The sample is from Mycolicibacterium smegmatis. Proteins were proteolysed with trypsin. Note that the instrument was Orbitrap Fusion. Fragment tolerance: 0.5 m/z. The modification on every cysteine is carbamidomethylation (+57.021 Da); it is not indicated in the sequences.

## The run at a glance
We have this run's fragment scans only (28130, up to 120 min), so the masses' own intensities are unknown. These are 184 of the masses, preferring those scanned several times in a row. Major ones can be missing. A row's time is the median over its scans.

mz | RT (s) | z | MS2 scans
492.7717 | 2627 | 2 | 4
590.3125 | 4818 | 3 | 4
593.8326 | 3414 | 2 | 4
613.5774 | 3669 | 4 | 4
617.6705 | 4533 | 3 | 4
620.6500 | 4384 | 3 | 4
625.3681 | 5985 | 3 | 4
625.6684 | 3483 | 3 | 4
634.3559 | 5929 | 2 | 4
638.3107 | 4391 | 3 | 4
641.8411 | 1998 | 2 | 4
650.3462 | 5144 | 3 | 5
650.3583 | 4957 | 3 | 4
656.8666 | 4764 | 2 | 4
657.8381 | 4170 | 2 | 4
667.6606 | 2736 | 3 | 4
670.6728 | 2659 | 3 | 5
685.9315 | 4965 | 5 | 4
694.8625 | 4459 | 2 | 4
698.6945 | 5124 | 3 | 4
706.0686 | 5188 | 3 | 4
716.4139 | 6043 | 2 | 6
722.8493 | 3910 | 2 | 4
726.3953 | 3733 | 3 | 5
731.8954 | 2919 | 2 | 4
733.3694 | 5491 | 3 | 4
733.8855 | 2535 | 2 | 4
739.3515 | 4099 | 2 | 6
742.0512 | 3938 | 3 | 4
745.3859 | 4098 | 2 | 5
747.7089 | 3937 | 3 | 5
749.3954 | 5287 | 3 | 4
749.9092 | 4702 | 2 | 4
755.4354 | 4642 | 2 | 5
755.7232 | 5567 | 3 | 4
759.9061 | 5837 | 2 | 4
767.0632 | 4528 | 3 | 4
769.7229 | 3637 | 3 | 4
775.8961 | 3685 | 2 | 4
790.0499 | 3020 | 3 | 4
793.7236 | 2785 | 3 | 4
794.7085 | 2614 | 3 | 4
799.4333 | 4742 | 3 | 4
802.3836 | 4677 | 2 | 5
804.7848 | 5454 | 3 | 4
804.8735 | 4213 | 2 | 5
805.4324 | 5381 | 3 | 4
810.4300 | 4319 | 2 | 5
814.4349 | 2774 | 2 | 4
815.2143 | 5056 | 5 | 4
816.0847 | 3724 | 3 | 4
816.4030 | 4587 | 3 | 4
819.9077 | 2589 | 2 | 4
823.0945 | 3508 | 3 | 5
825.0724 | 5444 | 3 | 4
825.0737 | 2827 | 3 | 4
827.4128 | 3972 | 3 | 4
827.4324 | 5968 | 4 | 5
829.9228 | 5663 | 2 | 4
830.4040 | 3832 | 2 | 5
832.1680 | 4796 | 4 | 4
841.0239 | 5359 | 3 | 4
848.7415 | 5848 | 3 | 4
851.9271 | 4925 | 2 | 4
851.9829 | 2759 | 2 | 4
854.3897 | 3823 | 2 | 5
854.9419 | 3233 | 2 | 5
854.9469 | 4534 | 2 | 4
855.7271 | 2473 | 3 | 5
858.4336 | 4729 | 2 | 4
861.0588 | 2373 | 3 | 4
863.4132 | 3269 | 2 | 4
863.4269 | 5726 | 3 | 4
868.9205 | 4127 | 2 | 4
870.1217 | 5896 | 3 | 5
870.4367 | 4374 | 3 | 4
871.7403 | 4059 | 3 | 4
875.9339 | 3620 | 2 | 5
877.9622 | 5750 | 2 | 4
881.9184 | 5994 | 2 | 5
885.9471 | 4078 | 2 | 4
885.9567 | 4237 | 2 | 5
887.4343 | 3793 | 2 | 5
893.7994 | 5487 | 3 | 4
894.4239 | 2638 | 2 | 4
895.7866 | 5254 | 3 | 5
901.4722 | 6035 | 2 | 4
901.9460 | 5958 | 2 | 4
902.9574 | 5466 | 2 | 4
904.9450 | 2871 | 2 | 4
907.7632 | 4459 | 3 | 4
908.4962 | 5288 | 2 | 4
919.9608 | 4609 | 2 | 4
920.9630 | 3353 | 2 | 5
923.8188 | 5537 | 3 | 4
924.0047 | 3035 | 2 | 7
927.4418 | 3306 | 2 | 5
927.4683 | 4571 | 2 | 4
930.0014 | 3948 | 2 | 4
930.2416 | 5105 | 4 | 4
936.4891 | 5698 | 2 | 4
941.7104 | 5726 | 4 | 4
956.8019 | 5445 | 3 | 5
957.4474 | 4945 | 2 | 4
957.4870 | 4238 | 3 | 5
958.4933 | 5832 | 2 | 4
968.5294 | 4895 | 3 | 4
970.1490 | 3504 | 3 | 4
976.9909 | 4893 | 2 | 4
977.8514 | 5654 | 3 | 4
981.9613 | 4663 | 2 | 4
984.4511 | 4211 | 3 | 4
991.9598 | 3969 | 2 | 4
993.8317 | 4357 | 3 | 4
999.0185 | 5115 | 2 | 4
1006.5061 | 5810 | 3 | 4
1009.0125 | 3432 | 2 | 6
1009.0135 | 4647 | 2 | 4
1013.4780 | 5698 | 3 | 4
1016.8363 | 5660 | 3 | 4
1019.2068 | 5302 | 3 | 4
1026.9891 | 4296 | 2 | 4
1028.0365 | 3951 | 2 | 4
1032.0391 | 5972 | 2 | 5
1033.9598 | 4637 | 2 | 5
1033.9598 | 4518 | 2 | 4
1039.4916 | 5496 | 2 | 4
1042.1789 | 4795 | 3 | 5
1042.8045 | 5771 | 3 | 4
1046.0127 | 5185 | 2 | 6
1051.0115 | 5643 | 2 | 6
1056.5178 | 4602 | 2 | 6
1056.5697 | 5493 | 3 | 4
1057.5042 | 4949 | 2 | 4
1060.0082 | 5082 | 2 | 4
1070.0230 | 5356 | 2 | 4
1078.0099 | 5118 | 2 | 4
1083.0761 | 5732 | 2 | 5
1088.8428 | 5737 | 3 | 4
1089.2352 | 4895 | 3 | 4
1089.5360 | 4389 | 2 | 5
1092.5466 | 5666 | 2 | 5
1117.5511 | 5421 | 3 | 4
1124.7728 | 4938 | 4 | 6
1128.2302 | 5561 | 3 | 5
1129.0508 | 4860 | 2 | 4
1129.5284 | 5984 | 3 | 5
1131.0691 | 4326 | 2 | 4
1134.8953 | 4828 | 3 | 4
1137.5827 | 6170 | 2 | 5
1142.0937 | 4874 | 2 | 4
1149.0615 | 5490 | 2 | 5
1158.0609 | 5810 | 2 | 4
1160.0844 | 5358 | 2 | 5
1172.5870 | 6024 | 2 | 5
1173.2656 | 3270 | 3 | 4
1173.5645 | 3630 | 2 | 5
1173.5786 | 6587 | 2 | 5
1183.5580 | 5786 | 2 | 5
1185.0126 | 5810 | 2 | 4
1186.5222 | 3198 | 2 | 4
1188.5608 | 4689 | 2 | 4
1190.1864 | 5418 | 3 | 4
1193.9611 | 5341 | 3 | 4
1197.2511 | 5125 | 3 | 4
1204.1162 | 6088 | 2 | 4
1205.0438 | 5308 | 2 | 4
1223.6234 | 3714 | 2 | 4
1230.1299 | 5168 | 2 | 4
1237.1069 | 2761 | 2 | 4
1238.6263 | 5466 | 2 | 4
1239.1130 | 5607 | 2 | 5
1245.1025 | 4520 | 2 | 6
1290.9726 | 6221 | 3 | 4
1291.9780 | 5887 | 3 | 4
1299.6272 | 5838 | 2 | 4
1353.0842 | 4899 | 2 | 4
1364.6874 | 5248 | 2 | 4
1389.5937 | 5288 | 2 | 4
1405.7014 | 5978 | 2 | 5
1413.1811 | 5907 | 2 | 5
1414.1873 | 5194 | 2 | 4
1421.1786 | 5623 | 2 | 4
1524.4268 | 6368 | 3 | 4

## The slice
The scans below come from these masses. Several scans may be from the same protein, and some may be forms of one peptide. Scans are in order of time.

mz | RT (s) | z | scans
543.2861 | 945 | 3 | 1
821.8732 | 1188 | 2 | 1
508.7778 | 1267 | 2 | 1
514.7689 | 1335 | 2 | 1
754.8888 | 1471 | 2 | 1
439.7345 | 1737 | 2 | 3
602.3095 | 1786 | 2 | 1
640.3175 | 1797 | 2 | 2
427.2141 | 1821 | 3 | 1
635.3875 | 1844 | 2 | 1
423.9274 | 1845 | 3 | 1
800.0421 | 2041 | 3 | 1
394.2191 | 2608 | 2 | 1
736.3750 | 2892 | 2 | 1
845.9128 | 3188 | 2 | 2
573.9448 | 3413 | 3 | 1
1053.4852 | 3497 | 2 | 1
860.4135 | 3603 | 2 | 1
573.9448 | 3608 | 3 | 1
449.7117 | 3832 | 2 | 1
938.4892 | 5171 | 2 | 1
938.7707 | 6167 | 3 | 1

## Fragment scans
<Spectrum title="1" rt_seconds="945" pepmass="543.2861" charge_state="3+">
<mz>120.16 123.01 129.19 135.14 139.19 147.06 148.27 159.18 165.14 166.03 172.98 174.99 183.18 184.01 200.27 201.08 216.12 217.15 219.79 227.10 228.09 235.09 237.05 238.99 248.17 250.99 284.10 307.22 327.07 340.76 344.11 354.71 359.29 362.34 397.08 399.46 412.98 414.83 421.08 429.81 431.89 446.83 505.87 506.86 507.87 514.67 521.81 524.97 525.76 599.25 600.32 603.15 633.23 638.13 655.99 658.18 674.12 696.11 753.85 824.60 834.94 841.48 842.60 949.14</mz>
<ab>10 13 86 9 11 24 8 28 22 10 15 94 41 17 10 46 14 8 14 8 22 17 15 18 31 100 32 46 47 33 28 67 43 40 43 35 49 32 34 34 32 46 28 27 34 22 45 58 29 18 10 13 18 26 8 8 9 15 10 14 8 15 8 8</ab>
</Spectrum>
Potential peptides:
  RGLVYQSGEIYGGTK | 99%
Source protein: Glycine--tRNA ligase (glyS, A0R0R9)
Ions assigned: 129.19 [a1 or y1-H2O], 147.06 [y1], 248.17 [y2], 327.07 [b3], 344.11 [y4-H2O], 359.29 [b6²⁺], 362.34 [y4], 412.98 [y8²⁺], 638.13 [y6], 824.60 [y8]

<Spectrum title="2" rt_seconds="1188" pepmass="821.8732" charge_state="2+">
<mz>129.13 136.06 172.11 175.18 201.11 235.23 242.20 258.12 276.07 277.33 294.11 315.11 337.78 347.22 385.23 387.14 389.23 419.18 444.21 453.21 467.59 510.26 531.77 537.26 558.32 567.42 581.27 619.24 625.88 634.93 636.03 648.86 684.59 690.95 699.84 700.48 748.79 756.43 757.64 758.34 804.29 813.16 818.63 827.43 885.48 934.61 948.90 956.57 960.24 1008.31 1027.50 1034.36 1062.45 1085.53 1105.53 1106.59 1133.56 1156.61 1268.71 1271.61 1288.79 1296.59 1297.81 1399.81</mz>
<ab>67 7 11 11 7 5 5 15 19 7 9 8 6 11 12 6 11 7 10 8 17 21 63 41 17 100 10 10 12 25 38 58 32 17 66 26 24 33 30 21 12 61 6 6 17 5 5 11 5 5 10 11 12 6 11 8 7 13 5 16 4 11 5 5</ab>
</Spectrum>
Potential peptides:
  HRQDHMQEAYAEK | 99%
Source protein: Glycine--tRNA ligase (glyS, A0R0R9)
Ions assigned: 129.13 [y1-H2O], 136.06 [immonium Y], 258.12 [y2-H2O], 276.07 [y2 or b2-H2O], 277.33 [b2-NH3], 294.11 [b2], 347.22 [y3], 510.26 [y4], 531.77 [b8²⁺], 537.26 [b4], 567.42 [b9²⁺], 581.27 [y5], 648.86 [b10²⁺], 684.59 [b11²⁺], 748.79 [b12²⁺], 813.16 [prec-H2O²⁺], 1034.36 [a8], 1062.45 [b8], 1105.53 [a9], 1133.56 [b9], 1296.59 [b10]

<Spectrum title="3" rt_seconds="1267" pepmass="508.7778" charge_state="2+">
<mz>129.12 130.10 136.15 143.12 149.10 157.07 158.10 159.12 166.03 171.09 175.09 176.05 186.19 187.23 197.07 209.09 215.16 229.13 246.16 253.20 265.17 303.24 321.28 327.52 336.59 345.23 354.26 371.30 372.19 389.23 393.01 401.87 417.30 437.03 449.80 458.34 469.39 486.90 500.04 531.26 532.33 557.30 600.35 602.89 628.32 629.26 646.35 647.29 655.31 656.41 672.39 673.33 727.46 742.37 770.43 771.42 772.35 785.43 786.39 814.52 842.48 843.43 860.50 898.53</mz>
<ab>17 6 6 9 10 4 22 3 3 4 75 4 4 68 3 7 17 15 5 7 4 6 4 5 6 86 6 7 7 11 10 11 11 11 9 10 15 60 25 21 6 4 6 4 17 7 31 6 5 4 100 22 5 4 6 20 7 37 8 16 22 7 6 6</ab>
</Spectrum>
Potential peptides:
  TLRDADVAR | 99%
Source protein: Alkyl hydroperoxide reductase AhpD (ahpD, Q50441)
Ions assigned: 157.07 [y1-H2O], 158.10 [y1-NH3], 175.09 [y1], 187.23 [a2], 197.07 [b2-H2O], 215.16 [b2], 229.13 [y2-NH3], 246.16 [y2], 345.23 [y3], 354.26 [b3-NH3], 371.30 [b3], 401.87 [y7²⁺], 458.34 [y8²⁺ or a4], 500.04 [prec-H2O²⁺], 531.26 [y5], 532.33 [y5 M+1], 557.30 [b5], 628.32 [y6-H2O], 646.35 [y6], 647.29 [y6 M+1], 655.31 [b6-NH3], 672.39 [b6], 673.33 [b6 M+1], 771.42 [b7], 772.35 [b7 M+1], 785.43 [y7-NH3], 786.39 [y7-NH3 M+1], 842.48 [b8], 843.43 [b8 M+1], 898.53 [y8-NH3]

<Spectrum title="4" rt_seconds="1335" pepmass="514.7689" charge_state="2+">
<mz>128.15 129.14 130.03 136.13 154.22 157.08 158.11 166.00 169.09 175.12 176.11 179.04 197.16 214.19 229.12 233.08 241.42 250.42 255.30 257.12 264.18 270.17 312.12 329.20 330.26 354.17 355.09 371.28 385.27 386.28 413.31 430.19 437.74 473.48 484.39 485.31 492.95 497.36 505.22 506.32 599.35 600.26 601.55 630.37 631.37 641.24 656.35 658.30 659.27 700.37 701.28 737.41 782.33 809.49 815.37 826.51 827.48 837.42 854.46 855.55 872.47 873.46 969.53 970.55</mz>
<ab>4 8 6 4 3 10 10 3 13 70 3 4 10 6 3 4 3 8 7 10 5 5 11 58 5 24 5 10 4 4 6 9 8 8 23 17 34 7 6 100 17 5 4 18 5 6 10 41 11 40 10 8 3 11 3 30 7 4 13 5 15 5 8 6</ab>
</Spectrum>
Potential peptides:
  RGDTPMPVR | 99%
Source protein: DUF3710 domain-containing protein (MSMEG_2766, A0QW09)
Ions assigned: 129.14 [a1], 157.08 [y1-H2O], 158.11 [y1-NH3], 175.12 [y1], 197.16 [b2-NH3], 214.19 [b2], 257.12 [y2-NH3], 312.12 [b3-NH3], 329.20 [b3], 354.17 [y3-NH3], 355.09 [y3-NH3 M+1], 371.28 [y3], 430.19 [b4], 599.35 [y5], 600.26 [y5 M+1], 630.37 [a6], 641.24 [b6-NH3], 658.30 [b6], 659.27 [b6 M+1], 700.37 [y6], 701.28 [y6 M+1], 737.41 [b7-H2O], 815.37 [y7], 837.42 [b8-NH3], 854.46 [b8], 855.55 [b8 M+1], 872.47 [y8], 873.46 [y8 M+1]

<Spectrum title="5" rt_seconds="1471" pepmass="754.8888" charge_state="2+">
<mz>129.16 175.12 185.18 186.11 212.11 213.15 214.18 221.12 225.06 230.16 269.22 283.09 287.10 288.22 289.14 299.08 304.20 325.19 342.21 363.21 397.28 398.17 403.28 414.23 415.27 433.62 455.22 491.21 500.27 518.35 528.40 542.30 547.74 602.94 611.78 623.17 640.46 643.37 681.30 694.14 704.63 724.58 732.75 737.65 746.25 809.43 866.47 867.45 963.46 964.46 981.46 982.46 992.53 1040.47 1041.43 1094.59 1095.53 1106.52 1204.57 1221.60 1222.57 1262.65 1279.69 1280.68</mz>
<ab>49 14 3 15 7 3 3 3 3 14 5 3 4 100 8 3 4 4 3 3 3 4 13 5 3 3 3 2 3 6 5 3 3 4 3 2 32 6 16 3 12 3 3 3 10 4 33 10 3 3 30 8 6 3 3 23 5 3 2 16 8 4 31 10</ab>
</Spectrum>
Potential peptides:
  TKGQLDGKYDDLR | 99%
Source protein: Alkyl hydroperoxide reductase AhpD (ahpD, Q50441)
Ions assigned: 175.12 [y1], 212.11 [b2-H2O], 230.16 [b2], 269.22 [b3-H2O], 287.10 [b3], 288.22 [y2], 397.28 [b4-H2O], 398.17 [b4-NH3], 403.28 [y3], 518.35 [y4], 528.40 [b5], 640.46 [y11²⁺], 643.37 [b6], 681.30 [y5], 704.63 [y12²⁺], 746.25 [prec-H2O²⁺], 809.43 [y6], 866.47 [y7], 867.45 [y7 M+1], 964.46 [y8-NH3], 981.46 [y8], 982.46 [y8 M+1], 1094.59 [y9], 1095.53 [y9 M+1], 1106.52 [b10], 1221.60 [b11], 1262.65 [y11-NH3], 1279.69 [y11], 1280.68 [y11 M+1]

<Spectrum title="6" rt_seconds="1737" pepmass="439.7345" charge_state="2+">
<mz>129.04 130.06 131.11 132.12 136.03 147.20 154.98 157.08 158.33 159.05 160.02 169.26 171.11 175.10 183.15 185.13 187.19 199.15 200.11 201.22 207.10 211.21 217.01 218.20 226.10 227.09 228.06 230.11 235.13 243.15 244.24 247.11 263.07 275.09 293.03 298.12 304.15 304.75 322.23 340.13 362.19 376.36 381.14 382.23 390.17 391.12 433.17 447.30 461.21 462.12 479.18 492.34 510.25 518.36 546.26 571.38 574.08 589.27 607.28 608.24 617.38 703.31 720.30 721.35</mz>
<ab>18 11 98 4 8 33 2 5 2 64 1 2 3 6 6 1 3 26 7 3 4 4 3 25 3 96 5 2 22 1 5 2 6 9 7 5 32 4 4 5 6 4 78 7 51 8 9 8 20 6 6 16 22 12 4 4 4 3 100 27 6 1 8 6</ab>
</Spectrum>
Potential peptides:
  SALPEYAK | 99%
Source protein: Alkyl hydroperoxide reductase AhpD (ahpD, Q50441)
Ions assigned: 129.04 [y1-H2O], 131.11 [a2], 136.03 [immonium Y], 147.20 [y1], 159.05 [b2], 218.20 [y2], 244.24 [a3], 304.15 [y5²⁺], 381.14 [y3], 382.23 [y3 M+1], 492.34 [y4-H2O], 510.25 [y4], 589.27 [y5-H2O], 607.28 [y5], 608.24 [y5 M+1], 720.30 [y6]

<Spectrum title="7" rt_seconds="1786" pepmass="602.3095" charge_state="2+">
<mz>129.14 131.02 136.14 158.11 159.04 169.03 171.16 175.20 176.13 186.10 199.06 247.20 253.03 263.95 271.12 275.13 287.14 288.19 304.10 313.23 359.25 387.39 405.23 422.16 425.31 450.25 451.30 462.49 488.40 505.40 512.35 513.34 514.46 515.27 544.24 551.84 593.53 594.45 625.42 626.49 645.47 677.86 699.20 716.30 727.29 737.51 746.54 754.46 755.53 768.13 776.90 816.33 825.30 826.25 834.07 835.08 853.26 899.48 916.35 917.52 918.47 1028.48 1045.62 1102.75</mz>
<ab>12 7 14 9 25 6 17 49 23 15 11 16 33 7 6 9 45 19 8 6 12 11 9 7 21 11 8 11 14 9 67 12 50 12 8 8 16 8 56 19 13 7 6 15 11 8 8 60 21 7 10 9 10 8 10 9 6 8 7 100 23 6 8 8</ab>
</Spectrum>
Potential peptides:
  TGQYELSHLR | 99%
Source protein: Sulfate adenylyltransferase subunit 2 (cysD, I7GD91)
Ions assigned: 131.02 [a2], 136.14 [immonium Y], 158.11 [y1-NH3], 159.04 [b2], 175.20 [y1], 271.12 [y2-NH3], 287.14 [b3], 313.23 [y5²⁺], 422.16 [a4], 425.31 [y3], 450.25 [b4], 512.35 [y4], 513.34 [y4 M+1], 514.46 [y8-H2O²⁺], 551.84 [y9²⁺], 593.53 [prec-H2O²⁺], 625.42 [y5], 626.49 [y5 M+1], 737.51 [y6-NH3], 754.46 [y6], 755.53 [y6 M+1], 916.35 [b8], 917.52 [y7], 918.47 [y7 M+1], 1028.48 [y8-NH3], 1045.62 [y8], 1102.75 [y9]

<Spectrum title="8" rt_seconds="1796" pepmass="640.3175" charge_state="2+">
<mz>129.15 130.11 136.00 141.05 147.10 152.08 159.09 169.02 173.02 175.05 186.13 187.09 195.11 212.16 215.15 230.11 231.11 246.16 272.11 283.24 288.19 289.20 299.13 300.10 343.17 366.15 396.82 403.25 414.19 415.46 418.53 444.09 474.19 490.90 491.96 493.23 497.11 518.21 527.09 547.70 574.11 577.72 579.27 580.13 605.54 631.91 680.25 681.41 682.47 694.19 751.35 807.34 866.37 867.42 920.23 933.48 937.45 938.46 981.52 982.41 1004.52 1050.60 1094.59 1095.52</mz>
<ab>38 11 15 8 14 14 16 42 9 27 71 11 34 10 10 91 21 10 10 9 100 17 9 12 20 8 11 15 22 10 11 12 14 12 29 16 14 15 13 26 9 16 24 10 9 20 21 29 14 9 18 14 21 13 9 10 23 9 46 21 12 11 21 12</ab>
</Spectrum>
Relative to scan 5, the neutral mass is about 229.14 Da lighter. Shared peaks include that scan's y1, y2, y3, y4, y5, y7, y8 and y9. Moved by the same mass: scan 5's b5 to 299.13 (b3 here), b6 to 414.19 (b4 here).
Potential peptides:
  GQLDGKYDDLR | 99%
Source protein: Alkyl hydroperoxide reductase AhpD (ahpD, Q50441)
Ions assigned: 136.00 [immonium Y], 169.02 [b2-NH3], 175.05 [y1], 186.13 [b2], 288.19 [y2], 299.13 [b3], 403.25 [y3], 414.19 [b4], 518.21 [y4], 681.41 [y5], 682.47 [y5 M+1], 866.37 [y7], 867.42 [y7 M+1], 981.52 [y8], 982.41 [y8 M+1], 1094.59 [y9], 1095.52 [y9 M+1]

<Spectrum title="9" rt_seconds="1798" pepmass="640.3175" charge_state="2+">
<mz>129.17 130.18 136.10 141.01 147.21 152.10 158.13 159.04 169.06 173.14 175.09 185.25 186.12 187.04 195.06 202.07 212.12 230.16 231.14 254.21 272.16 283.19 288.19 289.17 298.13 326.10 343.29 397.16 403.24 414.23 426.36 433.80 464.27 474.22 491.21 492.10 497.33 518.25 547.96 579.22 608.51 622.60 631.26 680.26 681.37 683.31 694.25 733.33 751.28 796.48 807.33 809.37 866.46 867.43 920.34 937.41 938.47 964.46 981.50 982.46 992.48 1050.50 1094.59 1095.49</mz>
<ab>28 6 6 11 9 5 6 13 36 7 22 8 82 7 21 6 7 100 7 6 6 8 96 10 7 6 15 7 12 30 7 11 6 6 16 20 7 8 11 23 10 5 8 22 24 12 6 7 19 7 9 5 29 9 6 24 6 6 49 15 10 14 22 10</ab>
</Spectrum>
Same precursor as scan 8 and at about the same time. Shared peaks include scan 8's y1, y2, y3, y4, y5, y7, y8 and y9.
Potential peptides:
  GQLDGKYDDLR | 99%
Source protein: Alkyl hydroperoxide reductase AhpD (ahpD, Q50441)
Ions assigned: 136.10 [immonium Y], 169.06 [b2-NH3], 175.09 [y1], 186.12 [b2], 288.19 [y2], 397.16 [b4-NH3], 403.24 [y3], 414.23 [b4], 433.80 [y7²⁺], 491.21 [y8²⁺], 518.25 [y4], 547.96 [y9²⁺], 631.26 [prec-H2O²⁺], 681.37 [y5], 809.37 [y6], 866.46 [y7], 867.43 [y7 M+1], 981.50 [y8], 982.46 [y8 M+1], 992.48 [b9], 1094.59 [y9], 1095.49 [y9 M+1]

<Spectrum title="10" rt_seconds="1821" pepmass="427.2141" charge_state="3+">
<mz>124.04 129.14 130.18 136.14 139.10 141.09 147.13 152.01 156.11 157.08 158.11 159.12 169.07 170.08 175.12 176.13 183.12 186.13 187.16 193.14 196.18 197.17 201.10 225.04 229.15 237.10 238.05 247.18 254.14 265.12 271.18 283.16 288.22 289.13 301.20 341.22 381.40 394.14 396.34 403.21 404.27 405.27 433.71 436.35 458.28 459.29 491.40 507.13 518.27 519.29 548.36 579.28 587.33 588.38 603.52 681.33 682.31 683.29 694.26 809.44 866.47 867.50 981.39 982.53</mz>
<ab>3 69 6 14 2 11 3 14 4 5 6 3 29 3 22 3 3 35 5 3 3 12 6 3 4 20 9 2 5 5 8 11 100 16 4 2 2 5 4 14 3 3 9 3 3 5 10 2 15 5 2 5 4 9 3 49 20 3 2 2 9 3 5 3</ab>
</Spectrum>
The same neutral mass as scan 8, in a different charge state and at about the same time. The peaks in common include that scan's b2, y1, y2, y3, y4, y5, y7 and y8.
Potential peptides:
  GQLDGKYDDLR | 99%
Source protein: Alkyl hydroperoxide reductase AhpD (ahpD, Q50441)
Ions assigned: 136.14 [immonium Y], 157.08 [y1-H2O], 169.07 [b2-NH3], 175.12 [y1], 186.13 [b2], 271.18 [a3 or y2-NH3], 288.22 [y2], 341.22 [y5²⁺], 403.21 [y3], 404.27 [y3 M+1], 405.27 [y6²⁺], 433.71 [y7²⁺], 491.40 [y8²⁺], 518.27 [y4], 519.29 [y4 M+1], 681.33 [y5], 682.31 [y5 M+1], 809.44 [y6], 866.47 [y7], 867.50 [y7 M+1], 981.39 [y8], 982.53 [y8 M+1]

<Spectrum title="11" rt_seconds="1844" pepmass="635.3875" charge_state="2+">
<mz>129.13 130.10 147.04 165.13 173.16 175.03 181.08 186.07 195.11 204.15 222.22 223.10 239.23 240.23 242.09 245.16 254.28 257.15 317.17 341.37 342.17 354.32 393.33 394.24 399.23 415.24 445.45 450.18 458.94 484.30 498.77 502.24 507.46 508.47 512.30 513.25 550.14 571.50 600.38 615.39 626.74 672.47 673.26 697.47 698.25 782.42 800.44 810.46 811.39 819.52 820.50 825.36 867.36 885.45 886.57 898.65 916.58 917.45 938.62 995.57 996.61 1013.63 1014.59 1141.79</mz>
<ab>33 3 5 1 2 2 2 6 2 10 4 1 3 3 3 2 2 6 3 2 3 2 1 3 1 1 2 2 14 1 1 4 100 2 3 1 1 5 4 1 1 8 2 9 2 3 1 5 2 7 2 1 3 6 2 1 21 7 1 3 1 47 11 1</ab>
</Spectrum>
Potential peptides:
  KKPPFGIGQIGK | 99%
Source protein: Glycine--tRNA ligase (glyS, A0R0R9)
Ions assigned: 129.13 [y1-H2O], 147.04 [y1], 186.07 [y2-H2O], 204.15 [y2], 239.23 [b2-H2O], 240.23 [b2-NH3], 257.15 [b2], 317.17 [y3], 354.32 [b3], 458.94 [y9²⁺], 502.24 [y5], 507.46 [y10²⁺], 571.50 [y11²⁺], 672.47 [y7], 819.52 [y8], 820.50 [y8 M+1], 916.58 [y9], 917.45 [y9 M+1], 995.57 [y10-H2O], 1013.63 [y10], 1014.59 [y10 M+1]

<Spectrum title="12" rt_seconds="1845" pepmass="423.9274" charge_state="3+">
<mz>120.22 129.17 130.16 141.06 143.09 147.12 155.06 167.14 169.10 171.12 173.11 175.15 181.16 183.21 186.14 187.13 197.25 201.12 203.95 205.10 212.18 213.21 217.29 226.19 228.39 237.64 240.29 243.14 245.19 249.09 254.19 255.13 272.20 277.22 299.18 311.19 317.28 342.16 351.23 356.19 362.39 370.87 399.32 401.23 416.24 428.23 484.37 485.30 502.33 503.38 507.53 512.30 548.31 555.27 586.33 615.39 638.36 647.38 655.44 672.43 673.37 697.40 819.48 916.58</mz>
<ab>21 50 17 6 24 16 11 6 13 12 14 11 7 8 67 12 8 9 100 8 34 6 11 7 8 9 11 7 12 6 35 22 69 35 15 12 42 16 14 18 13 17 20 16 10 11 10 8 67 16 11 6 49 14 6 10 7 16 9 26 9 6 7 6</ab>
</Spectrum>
The same neutral mass as scan 11, at another charge and at about the same time. The peaks in common include that scan's y1, y3, y5, y7, y8, y9 and y10²⁺.
Potential peptides:
  KKPPFGIGQIGK | 99%
Source protein: Glycine--tRNA ligase (glyS, A0R0R9)
Ions assigned: 129.17 [y1-H2O or b2²⁺], 147.12 [y1], 186.14 [y2-H2O], 226.19 [b4²⁺], 317.28 [y3], 428.23 [y4-NH3], 502.33 [y5], 503.38 [y5 M+1], 507.53 [y10²⁺], 615.39 [y6], 638.36 [b6-NH3], 655.44 [b6], 672.43 [y7], 673.37 [y7 M+1], 819.48 [y8], 916.58 [y9]

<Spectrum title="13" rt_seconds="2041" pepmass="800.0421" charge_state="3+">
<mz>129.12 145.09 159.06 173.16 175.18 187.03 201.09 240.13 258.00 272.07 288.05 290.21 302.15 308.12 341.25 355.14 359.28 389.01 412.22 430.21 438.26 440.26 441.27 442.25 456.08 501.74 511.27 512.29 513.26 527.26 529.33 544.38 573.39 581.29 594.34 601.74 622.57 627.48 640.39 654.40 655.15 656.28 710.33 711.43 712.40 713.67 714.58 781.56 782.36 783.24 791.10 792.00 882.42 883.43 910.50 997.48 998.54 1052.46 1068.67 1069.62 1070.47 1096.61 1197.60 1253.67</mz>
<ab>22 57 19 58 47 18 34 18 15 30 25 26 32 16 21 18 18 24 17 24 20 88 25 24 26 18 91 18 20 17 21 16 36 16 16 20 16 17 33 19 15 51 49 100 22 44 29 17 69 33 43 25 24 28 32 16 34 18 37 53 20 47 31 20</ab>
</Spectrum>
Potential peptides:
  TAEASSPATADAQTGEQAAEAPAPR | 99%
Source protein: Transcription termination factor Rho (rho, I7G6F1)
Ions assigned: 145.09 [a2], 173.16 [b2], 175.18 [y1], 272.07 [y2], 302.15 [b3], 355.14 [b4-H2O], 440.26 [y4], 441.27 [y4 M+1], 511.27 [y5], 512.29 [y5 M+1], 529.33 [b6-H2O], 601.74 [b13²⁺], 640.39 [y6], 654.40 [y13-H2O²⁺], 711.43 [y7], 712.40 [y7 M+1], 782.36 [y8], 783.24 [y8 M+1], 910.50 [y9], 1096.61 [y11], 1197.60 [y12]

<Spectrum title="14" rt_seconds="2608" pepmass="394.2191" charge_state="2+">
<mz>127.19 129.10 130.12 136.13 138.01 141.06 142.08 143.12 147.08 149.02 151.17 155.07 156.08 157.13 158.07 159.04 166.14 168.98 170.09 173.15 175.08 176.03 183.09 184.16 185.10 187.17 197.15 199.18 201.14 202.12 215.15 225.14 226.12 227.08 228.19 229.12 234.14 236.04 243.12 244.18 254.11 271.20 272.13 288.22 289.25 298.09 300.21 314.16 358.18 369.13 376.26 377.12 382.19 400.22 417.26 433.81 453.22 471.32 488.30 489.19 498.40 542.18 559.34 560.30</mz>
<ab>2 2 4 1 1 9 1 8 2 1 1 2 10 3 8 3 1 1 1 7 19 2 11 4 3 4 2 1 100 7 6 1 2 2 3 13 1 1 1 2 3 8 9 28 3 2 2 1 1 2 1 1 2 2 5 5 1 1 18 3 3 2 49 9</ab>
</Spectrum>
Potential peptides:
  DLAAELR | 99%
Source protein: Glycine--tRNA ligase (glyS, A0R0R9)
Ions assigned: 158.07 [y1-NH3], 175.08 [y1], 201.14 [a2], 229.12 [b2], 271.20 [y2-NH3 or y5-H2O²⁺], 272.13 [a3], 288.22 [y2], 400.22 [y3-NH3], 417.26 [y3], 488.30 [y4], 489.19 [y4 M+1], 559.34 [y5], 560.30 [y5 M+1]

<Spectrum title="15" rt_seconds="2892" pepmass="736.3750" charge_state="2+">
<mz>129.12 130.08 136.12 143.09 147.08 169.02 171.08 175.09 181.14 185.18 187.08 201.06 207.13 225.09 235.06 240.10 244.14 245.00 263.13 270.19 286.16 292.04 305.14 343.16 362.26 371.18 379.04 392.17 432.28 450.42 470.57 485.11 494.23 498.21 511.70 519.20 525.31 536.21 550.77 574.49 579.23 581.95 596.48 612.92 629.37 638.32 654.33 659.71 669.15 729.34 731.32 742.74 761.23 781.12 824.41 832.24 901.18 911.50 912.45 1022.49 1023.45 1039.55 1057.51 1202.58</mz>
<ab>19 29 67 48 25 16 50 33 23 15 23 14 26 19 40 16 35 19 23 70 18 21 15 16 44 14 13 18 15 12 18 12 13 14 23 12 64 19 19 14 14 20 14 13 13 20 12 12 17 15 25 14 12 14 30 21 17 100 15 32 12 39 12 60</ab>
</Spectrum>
Against scan 1, the neutral mass is about 156.10 Da lighter. Shared peaks include that scan's y1, y4, y6 and y8. Shifted by that mass: scan 1's b3 to 171.08 (b2 here).
Potential peptides:
  GLVYQSGEIYGGTK | 99%
Source protein: Glycine--tRNA ligase (glyS, A0R0R9)
Ions assigned: 129.12 [y1-H2O], 130.08 [y1-NH3], 136.12 [immonium Y], 143.09 [a2], 147.08 [y1], 171.08 [b2], 270.19 [b3], 305.14 [y3], 362.26 [y4], 525.31 [y5], 638.32 [y6], 824.41 [y8], 911.50 [y9], 912.45 [y9 M+1], 1022.49 [y10-NH3], 1023.45 [y10-NH3 M+1], 1039.55 [y10], 1202.58 [y11]

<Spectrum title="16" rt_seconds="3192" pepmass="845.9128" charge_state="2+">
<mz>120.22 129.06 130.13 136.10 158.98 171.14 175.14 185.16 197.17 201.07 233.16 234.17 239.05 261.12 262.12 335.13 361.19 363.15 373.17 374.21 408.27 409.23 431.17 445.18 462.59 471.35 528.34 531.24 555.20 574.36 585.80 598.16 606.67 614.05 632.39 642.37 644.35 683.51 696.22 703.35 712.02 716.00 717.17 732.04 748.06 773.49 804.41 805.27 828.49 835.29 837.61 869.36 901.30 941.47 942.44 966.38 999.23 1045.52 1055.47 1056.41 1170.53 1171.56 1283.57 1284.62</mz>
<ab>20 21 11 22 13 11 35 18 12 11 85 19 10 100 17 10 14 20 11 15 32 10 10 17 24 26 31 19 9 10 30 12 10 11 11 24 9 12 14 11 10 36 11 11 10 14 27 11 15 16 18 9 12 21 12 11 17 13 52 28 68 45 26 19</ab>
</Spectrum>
Potential peptides:
  FLFIDGGHTEEAAQR | 99%
Source protein: Secreted protein (MSMEI_6309, I7FN49)
Ions assigned: 175.14 [y1], 233.16 [a2], 261.12 [b2], 374.21 [y3], 408.27 [b3], 409.23 [b3 M+1], 445.18 [y4], 471.35 [y8²⁺], 528.34 [y10²⁺], 574.36 [y5], 585.80 [y11²⁺], 642.37 [y12²⁺], 703.35 [y6], 716.00 [y13²⁺], 804.41 [y7], 805.27 [y7 M+1], 869.36 [b8-H2O], 941.47 [y8], 942.44 [y8 M+1], 1055.47 [y10], 1056.41 [y10 M+1], 1170.53 [y11], 1171.56 [y11 M+1], 1283.57 [y12], 1284.62 [y12 M+1]

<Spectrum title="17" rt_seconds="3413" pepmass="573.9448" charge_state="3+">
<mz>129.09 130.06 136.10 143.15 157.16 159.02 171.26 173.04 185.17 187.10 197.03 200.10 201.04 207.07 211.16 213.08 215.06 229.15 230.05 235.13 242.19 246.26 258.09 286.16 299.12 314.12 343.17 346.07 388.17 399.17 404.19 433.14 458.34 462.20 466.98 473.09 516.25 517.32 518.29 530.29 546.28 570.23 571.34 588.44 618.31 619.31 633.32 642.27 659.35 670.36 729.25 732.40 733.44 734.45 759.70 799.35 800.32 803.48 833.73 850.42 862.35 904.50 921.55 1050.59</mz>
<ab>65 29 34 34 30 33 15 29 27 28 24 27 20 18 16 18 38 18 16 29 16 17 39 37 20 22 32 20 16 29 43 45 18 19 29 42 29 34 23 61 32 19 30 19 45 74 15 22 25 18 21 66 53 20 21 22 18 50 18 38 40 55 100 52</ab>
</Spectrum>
Potential peptides:
  RNWNVEFDDAGAIGR | 99%
Source protein: Glycine--tRNA ligase (glyS, A0R0R9)
Ions assigned: 129.09 [a1], 136.10 [b2²⁺], 157.16 [y1-H2O], 159.02 [immonium W], 229.15 [b3²⁺], 286.16 [b4²⁺], 388.17 [y8²⁺], 571.34 [b4], 659.35 [y7], 670.36 [b5], 799.35 [b6], 921.55 [y9], 1050.59 [y10]

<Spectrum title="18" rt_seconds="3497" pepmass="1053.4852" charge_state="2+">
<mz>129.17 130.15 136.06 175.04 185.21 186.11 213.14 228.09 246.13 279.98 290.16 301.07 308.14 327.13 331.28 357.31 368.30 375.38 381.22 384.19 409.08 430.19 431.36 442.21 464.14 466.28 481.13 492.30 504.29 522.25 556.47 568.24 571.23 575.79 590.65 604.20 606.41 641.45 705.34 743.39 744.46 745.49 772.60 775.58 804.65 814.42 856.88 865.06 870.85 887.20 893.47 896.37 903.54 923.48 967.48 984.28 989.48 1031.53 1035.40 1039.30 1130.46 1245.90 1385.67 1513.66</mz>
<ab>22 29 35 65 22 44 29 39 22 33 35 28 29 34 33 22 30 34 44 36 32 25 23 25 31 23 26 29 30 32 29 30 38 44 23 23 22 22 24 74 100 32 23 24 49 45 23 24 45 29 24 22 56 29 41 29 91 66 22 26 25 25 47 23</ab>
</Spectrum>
Potential peptides:
  TSGYLAGPNDVYVSM[Oxidation]NM[Oxidation]VR | 90%
Source protein: Transcription termination factor Rho (rho, I7G6F1)
Ions assigned: 136.06 [immonium Y], 175.04 [y1], 228.09 [b3-H2O], 246.13 [b3], 409.08 [b4], 504.29 [b5-H2O], 522.25 [b5], 1031.53 [y8], 1130.46 [y9], 1513.66 [y13]

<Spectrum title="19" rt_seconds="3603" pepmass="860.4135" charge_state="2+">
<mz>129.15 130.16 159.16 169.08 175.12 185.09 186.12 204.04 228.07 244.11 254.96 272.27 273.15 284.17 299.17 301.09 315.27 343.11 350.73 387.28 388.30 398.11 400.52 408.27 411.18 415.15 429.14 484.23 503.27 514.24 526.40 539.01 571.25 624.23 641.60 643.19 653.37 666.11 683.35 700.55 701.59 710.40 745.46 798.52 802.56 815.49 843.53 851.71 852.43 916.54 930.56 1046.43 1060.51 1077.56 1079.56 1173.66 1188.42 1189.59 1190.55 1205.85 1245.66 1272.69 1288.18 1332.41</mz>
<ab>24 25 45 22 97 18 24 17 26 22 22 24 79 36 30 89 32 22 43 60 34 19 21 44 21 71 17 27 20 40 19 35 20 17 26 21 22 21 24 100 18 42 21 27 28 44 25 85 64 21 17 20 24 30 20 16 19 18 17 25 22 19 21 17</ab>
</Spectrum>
Potential peptides:
  NWNVEFDDAGAIGRR | 99%
Source protein: Glycine--tRNA ligase (glyS, A0R0R9)
Ions assigned: 159.16 [immonium W], 175.12 [y1], 273.15 [a2], 284.17 [b2-NH3], 301.09 [b2], 350.73 [y7²⁺], 387.28 [a3], 388.30 [y3], 398.11 [b3-NH3], 408.27 [y8²⁺], 415.15 [b3], 484.23 [y4-NH3], 514.24 [b4], 643.19 [b5], 653.37 [y12²⁺], 683.35 [y7-NH3], 700.55 [y7], 701.59 [y7 M+1], 710.40 [y13²⁺], 815.49 [y8], 851.71 [prec-H2O²⁺], 930.56 [y9], 1060.51 [y10-NH3], 1077.56 [y10]

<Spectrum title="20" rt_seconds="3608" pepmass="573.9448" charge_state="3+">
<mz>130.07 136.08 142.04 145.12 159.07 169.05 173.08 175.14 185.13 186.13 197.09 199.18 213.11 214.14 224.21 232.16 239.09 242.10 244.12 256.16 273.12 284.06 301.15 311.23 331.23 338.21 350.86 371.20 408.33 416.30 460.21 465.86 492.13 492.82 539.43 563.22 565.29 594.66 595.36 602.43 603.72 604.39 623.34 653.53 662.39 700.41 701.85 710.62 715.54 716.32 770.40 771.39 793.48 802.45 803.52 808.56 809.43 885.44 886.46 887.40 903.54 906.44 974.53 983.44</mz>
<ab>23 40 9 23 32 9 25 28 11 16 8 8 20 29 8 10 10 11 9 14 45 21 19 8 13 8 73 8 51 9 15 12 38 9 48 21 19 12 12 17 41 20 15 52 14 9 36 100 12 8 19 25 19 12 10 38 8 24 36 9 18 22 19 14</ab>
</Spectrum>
The same neutral mass as scan 19, at another charge and at about the same time. Shared peaks include that scan's b2, y1, y7, y7²⁺, y8²⁺, y12²⁺ and y13²⁺.
Potential peptides:
  NWNVEFDDAGAIGRR | 99%
Source protein: Glycine--tRNA ligase (glyS, A0R0R9)
Ions assigned: 159.07 [immonium W], 175.14 [y1], 273.12 [a2], 284.06 [b2-NH3], 301.15 [b2], 311.23 [y9³⁺], 331.23 [y2], 350.86 [y7²⁺], 371.20 [y3-NH3], 408.33 [y8²⁺], 465.86 [y9²⁺], 539.43 [y10²⁺], 603.72 [y11²⁺], 653.53 [y12²⁺], 700.41 [y7], 710.62 [y13²⁺]

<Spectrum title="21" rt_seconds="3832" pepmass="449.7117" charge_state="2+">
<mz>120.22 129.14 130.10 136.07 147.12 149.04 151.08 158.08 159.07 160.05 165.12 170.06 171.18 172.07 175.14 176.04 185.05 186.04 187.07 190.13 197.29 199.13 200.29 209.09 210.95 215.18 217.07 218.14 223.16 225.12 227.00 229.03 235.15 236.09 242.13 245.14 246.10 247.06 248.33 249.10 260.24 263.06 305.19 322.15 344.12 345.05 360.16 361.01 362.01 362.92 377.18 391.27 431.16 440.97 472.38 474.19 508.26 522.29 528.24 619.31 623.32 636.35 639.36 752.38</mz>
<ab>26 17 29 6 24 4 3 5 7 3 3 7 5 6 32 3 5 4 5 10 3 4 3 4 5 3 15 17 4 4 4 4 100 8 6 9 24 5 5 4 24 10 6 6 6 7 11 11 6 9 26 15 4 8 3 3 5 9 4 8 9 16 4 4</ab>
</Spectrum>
Potential peptides:
  DFNMMLK | 99%
Source protein: Glycine--tRNA ligase (glyS, A0R0R9)
Ions assigned: 120.22 [immonium F], 129.14 [y1-H2O], 130.10 [y1-NH3], 147.12 [y1], 235.15 [a2], 245.14 [b2-H2O], 246.10 [b2-NH3], 260.24 [y2], 263.06 [b2], 360.16 [b3-NH3], 377.18 [b3], 391.27 [y3], 508.26 [b4], 522.29 [y4], 619.31 [y5-NH3], 636.35 [y5], 639.36 [b5], 752.38 [b6]

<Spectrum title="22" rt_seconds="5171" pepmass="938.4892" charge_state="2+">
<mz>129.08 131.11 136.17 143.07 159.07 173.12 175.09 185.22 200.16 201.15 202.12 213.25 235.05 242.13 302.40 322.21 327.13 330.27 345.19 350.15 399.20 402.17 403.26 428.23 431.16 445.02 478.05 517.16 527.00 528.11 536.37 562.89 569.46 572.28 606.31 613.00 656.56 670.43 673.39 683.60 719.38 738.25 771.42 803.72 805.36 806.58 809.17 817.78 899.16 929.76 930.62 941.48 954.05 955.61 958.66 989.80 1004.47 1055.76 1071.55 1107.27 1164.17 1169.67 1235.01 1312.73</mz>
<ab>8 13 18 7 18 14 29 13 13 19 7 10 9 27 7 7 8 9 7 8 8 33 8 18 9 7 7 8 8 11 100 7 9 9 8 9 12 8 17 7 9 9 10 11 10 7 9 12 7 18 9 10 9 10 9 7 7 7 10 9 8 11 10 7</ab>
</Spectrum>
Potential peptides:
  LQWYVDLGIDRDNLR | 99%
Source protein: Glycine--tRNA ligase (glyS, A0R0R9)
Ions assigned: 136.17 [immonium Y], 159.07 [immonium W], 175.09 [y1], 242.13 [b2], 402.17 [y3], 403.26 [y3 M+1], 428.23 [b3], 517.16 [y4], 536.37 [y9²⁺], 673.39 [y5], 771.42 [y6-NH3], 805.36 [b6], 929.76 [prec-H2O²⁺], 941.48 [y8-NH3], 1071.55 [y9]

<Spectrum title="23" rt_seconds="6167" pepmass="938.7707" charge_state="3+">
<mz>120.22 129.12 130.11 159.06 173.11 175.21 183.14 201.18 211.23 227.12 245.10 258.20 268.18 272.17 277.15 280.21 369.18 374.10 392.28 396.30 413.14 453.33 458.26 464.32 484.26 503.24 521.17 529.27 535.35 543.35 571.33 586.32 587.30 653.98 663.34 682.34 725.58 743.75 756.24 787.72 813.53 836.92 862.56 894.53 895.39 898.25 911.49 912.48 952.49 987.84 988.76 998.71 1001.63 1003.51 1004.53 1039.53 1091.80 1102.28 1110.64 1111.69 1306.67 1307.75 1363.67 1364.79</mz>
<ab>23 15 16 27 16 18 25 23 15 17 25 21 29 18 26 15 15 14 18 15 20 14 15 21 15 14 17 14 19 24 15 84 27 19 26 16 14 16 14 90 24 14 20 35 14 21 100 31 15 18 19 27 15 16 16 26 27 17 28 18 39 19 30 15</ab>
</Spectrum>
Potential peptides:
  EDFELWSLAVSAINGCGHCLAAHEK | 90%
Source protein: Alkyl hydroperoxide reductase AhpD (ahpD, Q50441)
Ions assigned: 120.22 [immonium F], 129.12 [y1-H2O], 130.11 [y1-NH3], 159.06 [immonium W], 227.12 [b2-H2O], 245.10 [b2], 258.20 [y2-H2O], 374.10 [b3-H2O], 392.28 [b3], 413.14 [y3], 484.26 [y4], 503.24 [b4-H2O], 521.17 [b4], 862.56 [y16²⁺], 898.25 [y17²⁺]

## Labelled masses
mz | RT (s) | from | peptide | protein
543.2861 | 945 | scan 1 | RGLVYQSGEIYGGTK | glyS
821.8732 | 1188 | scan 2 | HRQDHMQEAYAEK | glyS
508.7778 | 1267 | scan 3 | TLRDADVAR | ahpD
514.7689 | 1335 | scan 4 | RGDTPMPVR | DUF3710 domain-containing protein (A0QW09)
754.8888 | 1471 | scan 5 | TKGQLDGKYDDLR | ahpD
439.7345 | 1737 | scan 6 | SALPEYAK | ahpD
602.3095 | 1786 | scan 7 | TGQYELSHLR | cysD
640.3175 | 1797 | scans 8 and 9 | GQLDGKYDDLR | ahpD
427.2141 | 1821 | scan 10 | GQLDGKYDDLR | ahpD
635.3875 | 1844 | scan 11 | KKPPFGIGQIGK | glyS
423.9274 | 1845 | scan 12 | KKPPFGIGQIGK | glyS
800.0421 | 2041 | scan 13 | TAEASSPATADAQTGEQAAEAPAPR | rho
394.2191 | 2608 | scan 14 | DLAAELR | glyS
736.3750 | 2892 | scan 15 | GLVYQSGEIYGGTK | glyS
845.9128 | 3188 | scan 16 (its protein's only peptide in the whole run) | FLFIDGGHTEEAAQR | Secreted protein (I7FN49) (rests on one peptide)
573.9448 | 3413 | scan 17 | RNWNVEFDDAGAIGR | glyS
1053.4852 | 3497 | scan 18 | TSGYLAGPNDVYVSM[Oxidation]NM[Oxidation]VR | rho
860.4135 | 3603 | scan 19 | NWNVEFDDAGAIGRR | glyS
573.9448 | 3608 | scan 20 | NWNVEFDDAGAIGRR | glyS
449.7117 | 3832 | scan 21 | DFNMMLK | glyS
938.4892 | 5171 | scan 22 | LQWYVDLGIDRDNLR | glyS
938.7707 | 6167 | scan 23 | EDFELWSLAVSAINGCGHCLAAHEK | ahpD

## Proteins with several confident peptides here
- Scans 1, 2, 11, 12, 14, 15, 17, 19, 20, 21 and 22: 9 peptides of Glycine--tRNA ligase (glyS, A0R0R9). These scans cover residues 15-29, 97-109, 139-145, 181-192, 236-250 and 385-407 of its 461 residues.
- Scans 3, 5, 6, 8, 9, 10 and 23: 5 peptides of Alkyl hydroperoxide reductase AhpD (ahpD, Q50441). These scans cover residues 8-15, 87-99 and 115-148 of its 177 residues.
- Scans 13 and 18: 2 peptides of Transcription termination factor Rho (rho, I7G6F1). These scans cover residues 99-123 and 322-340 of its 685 residues.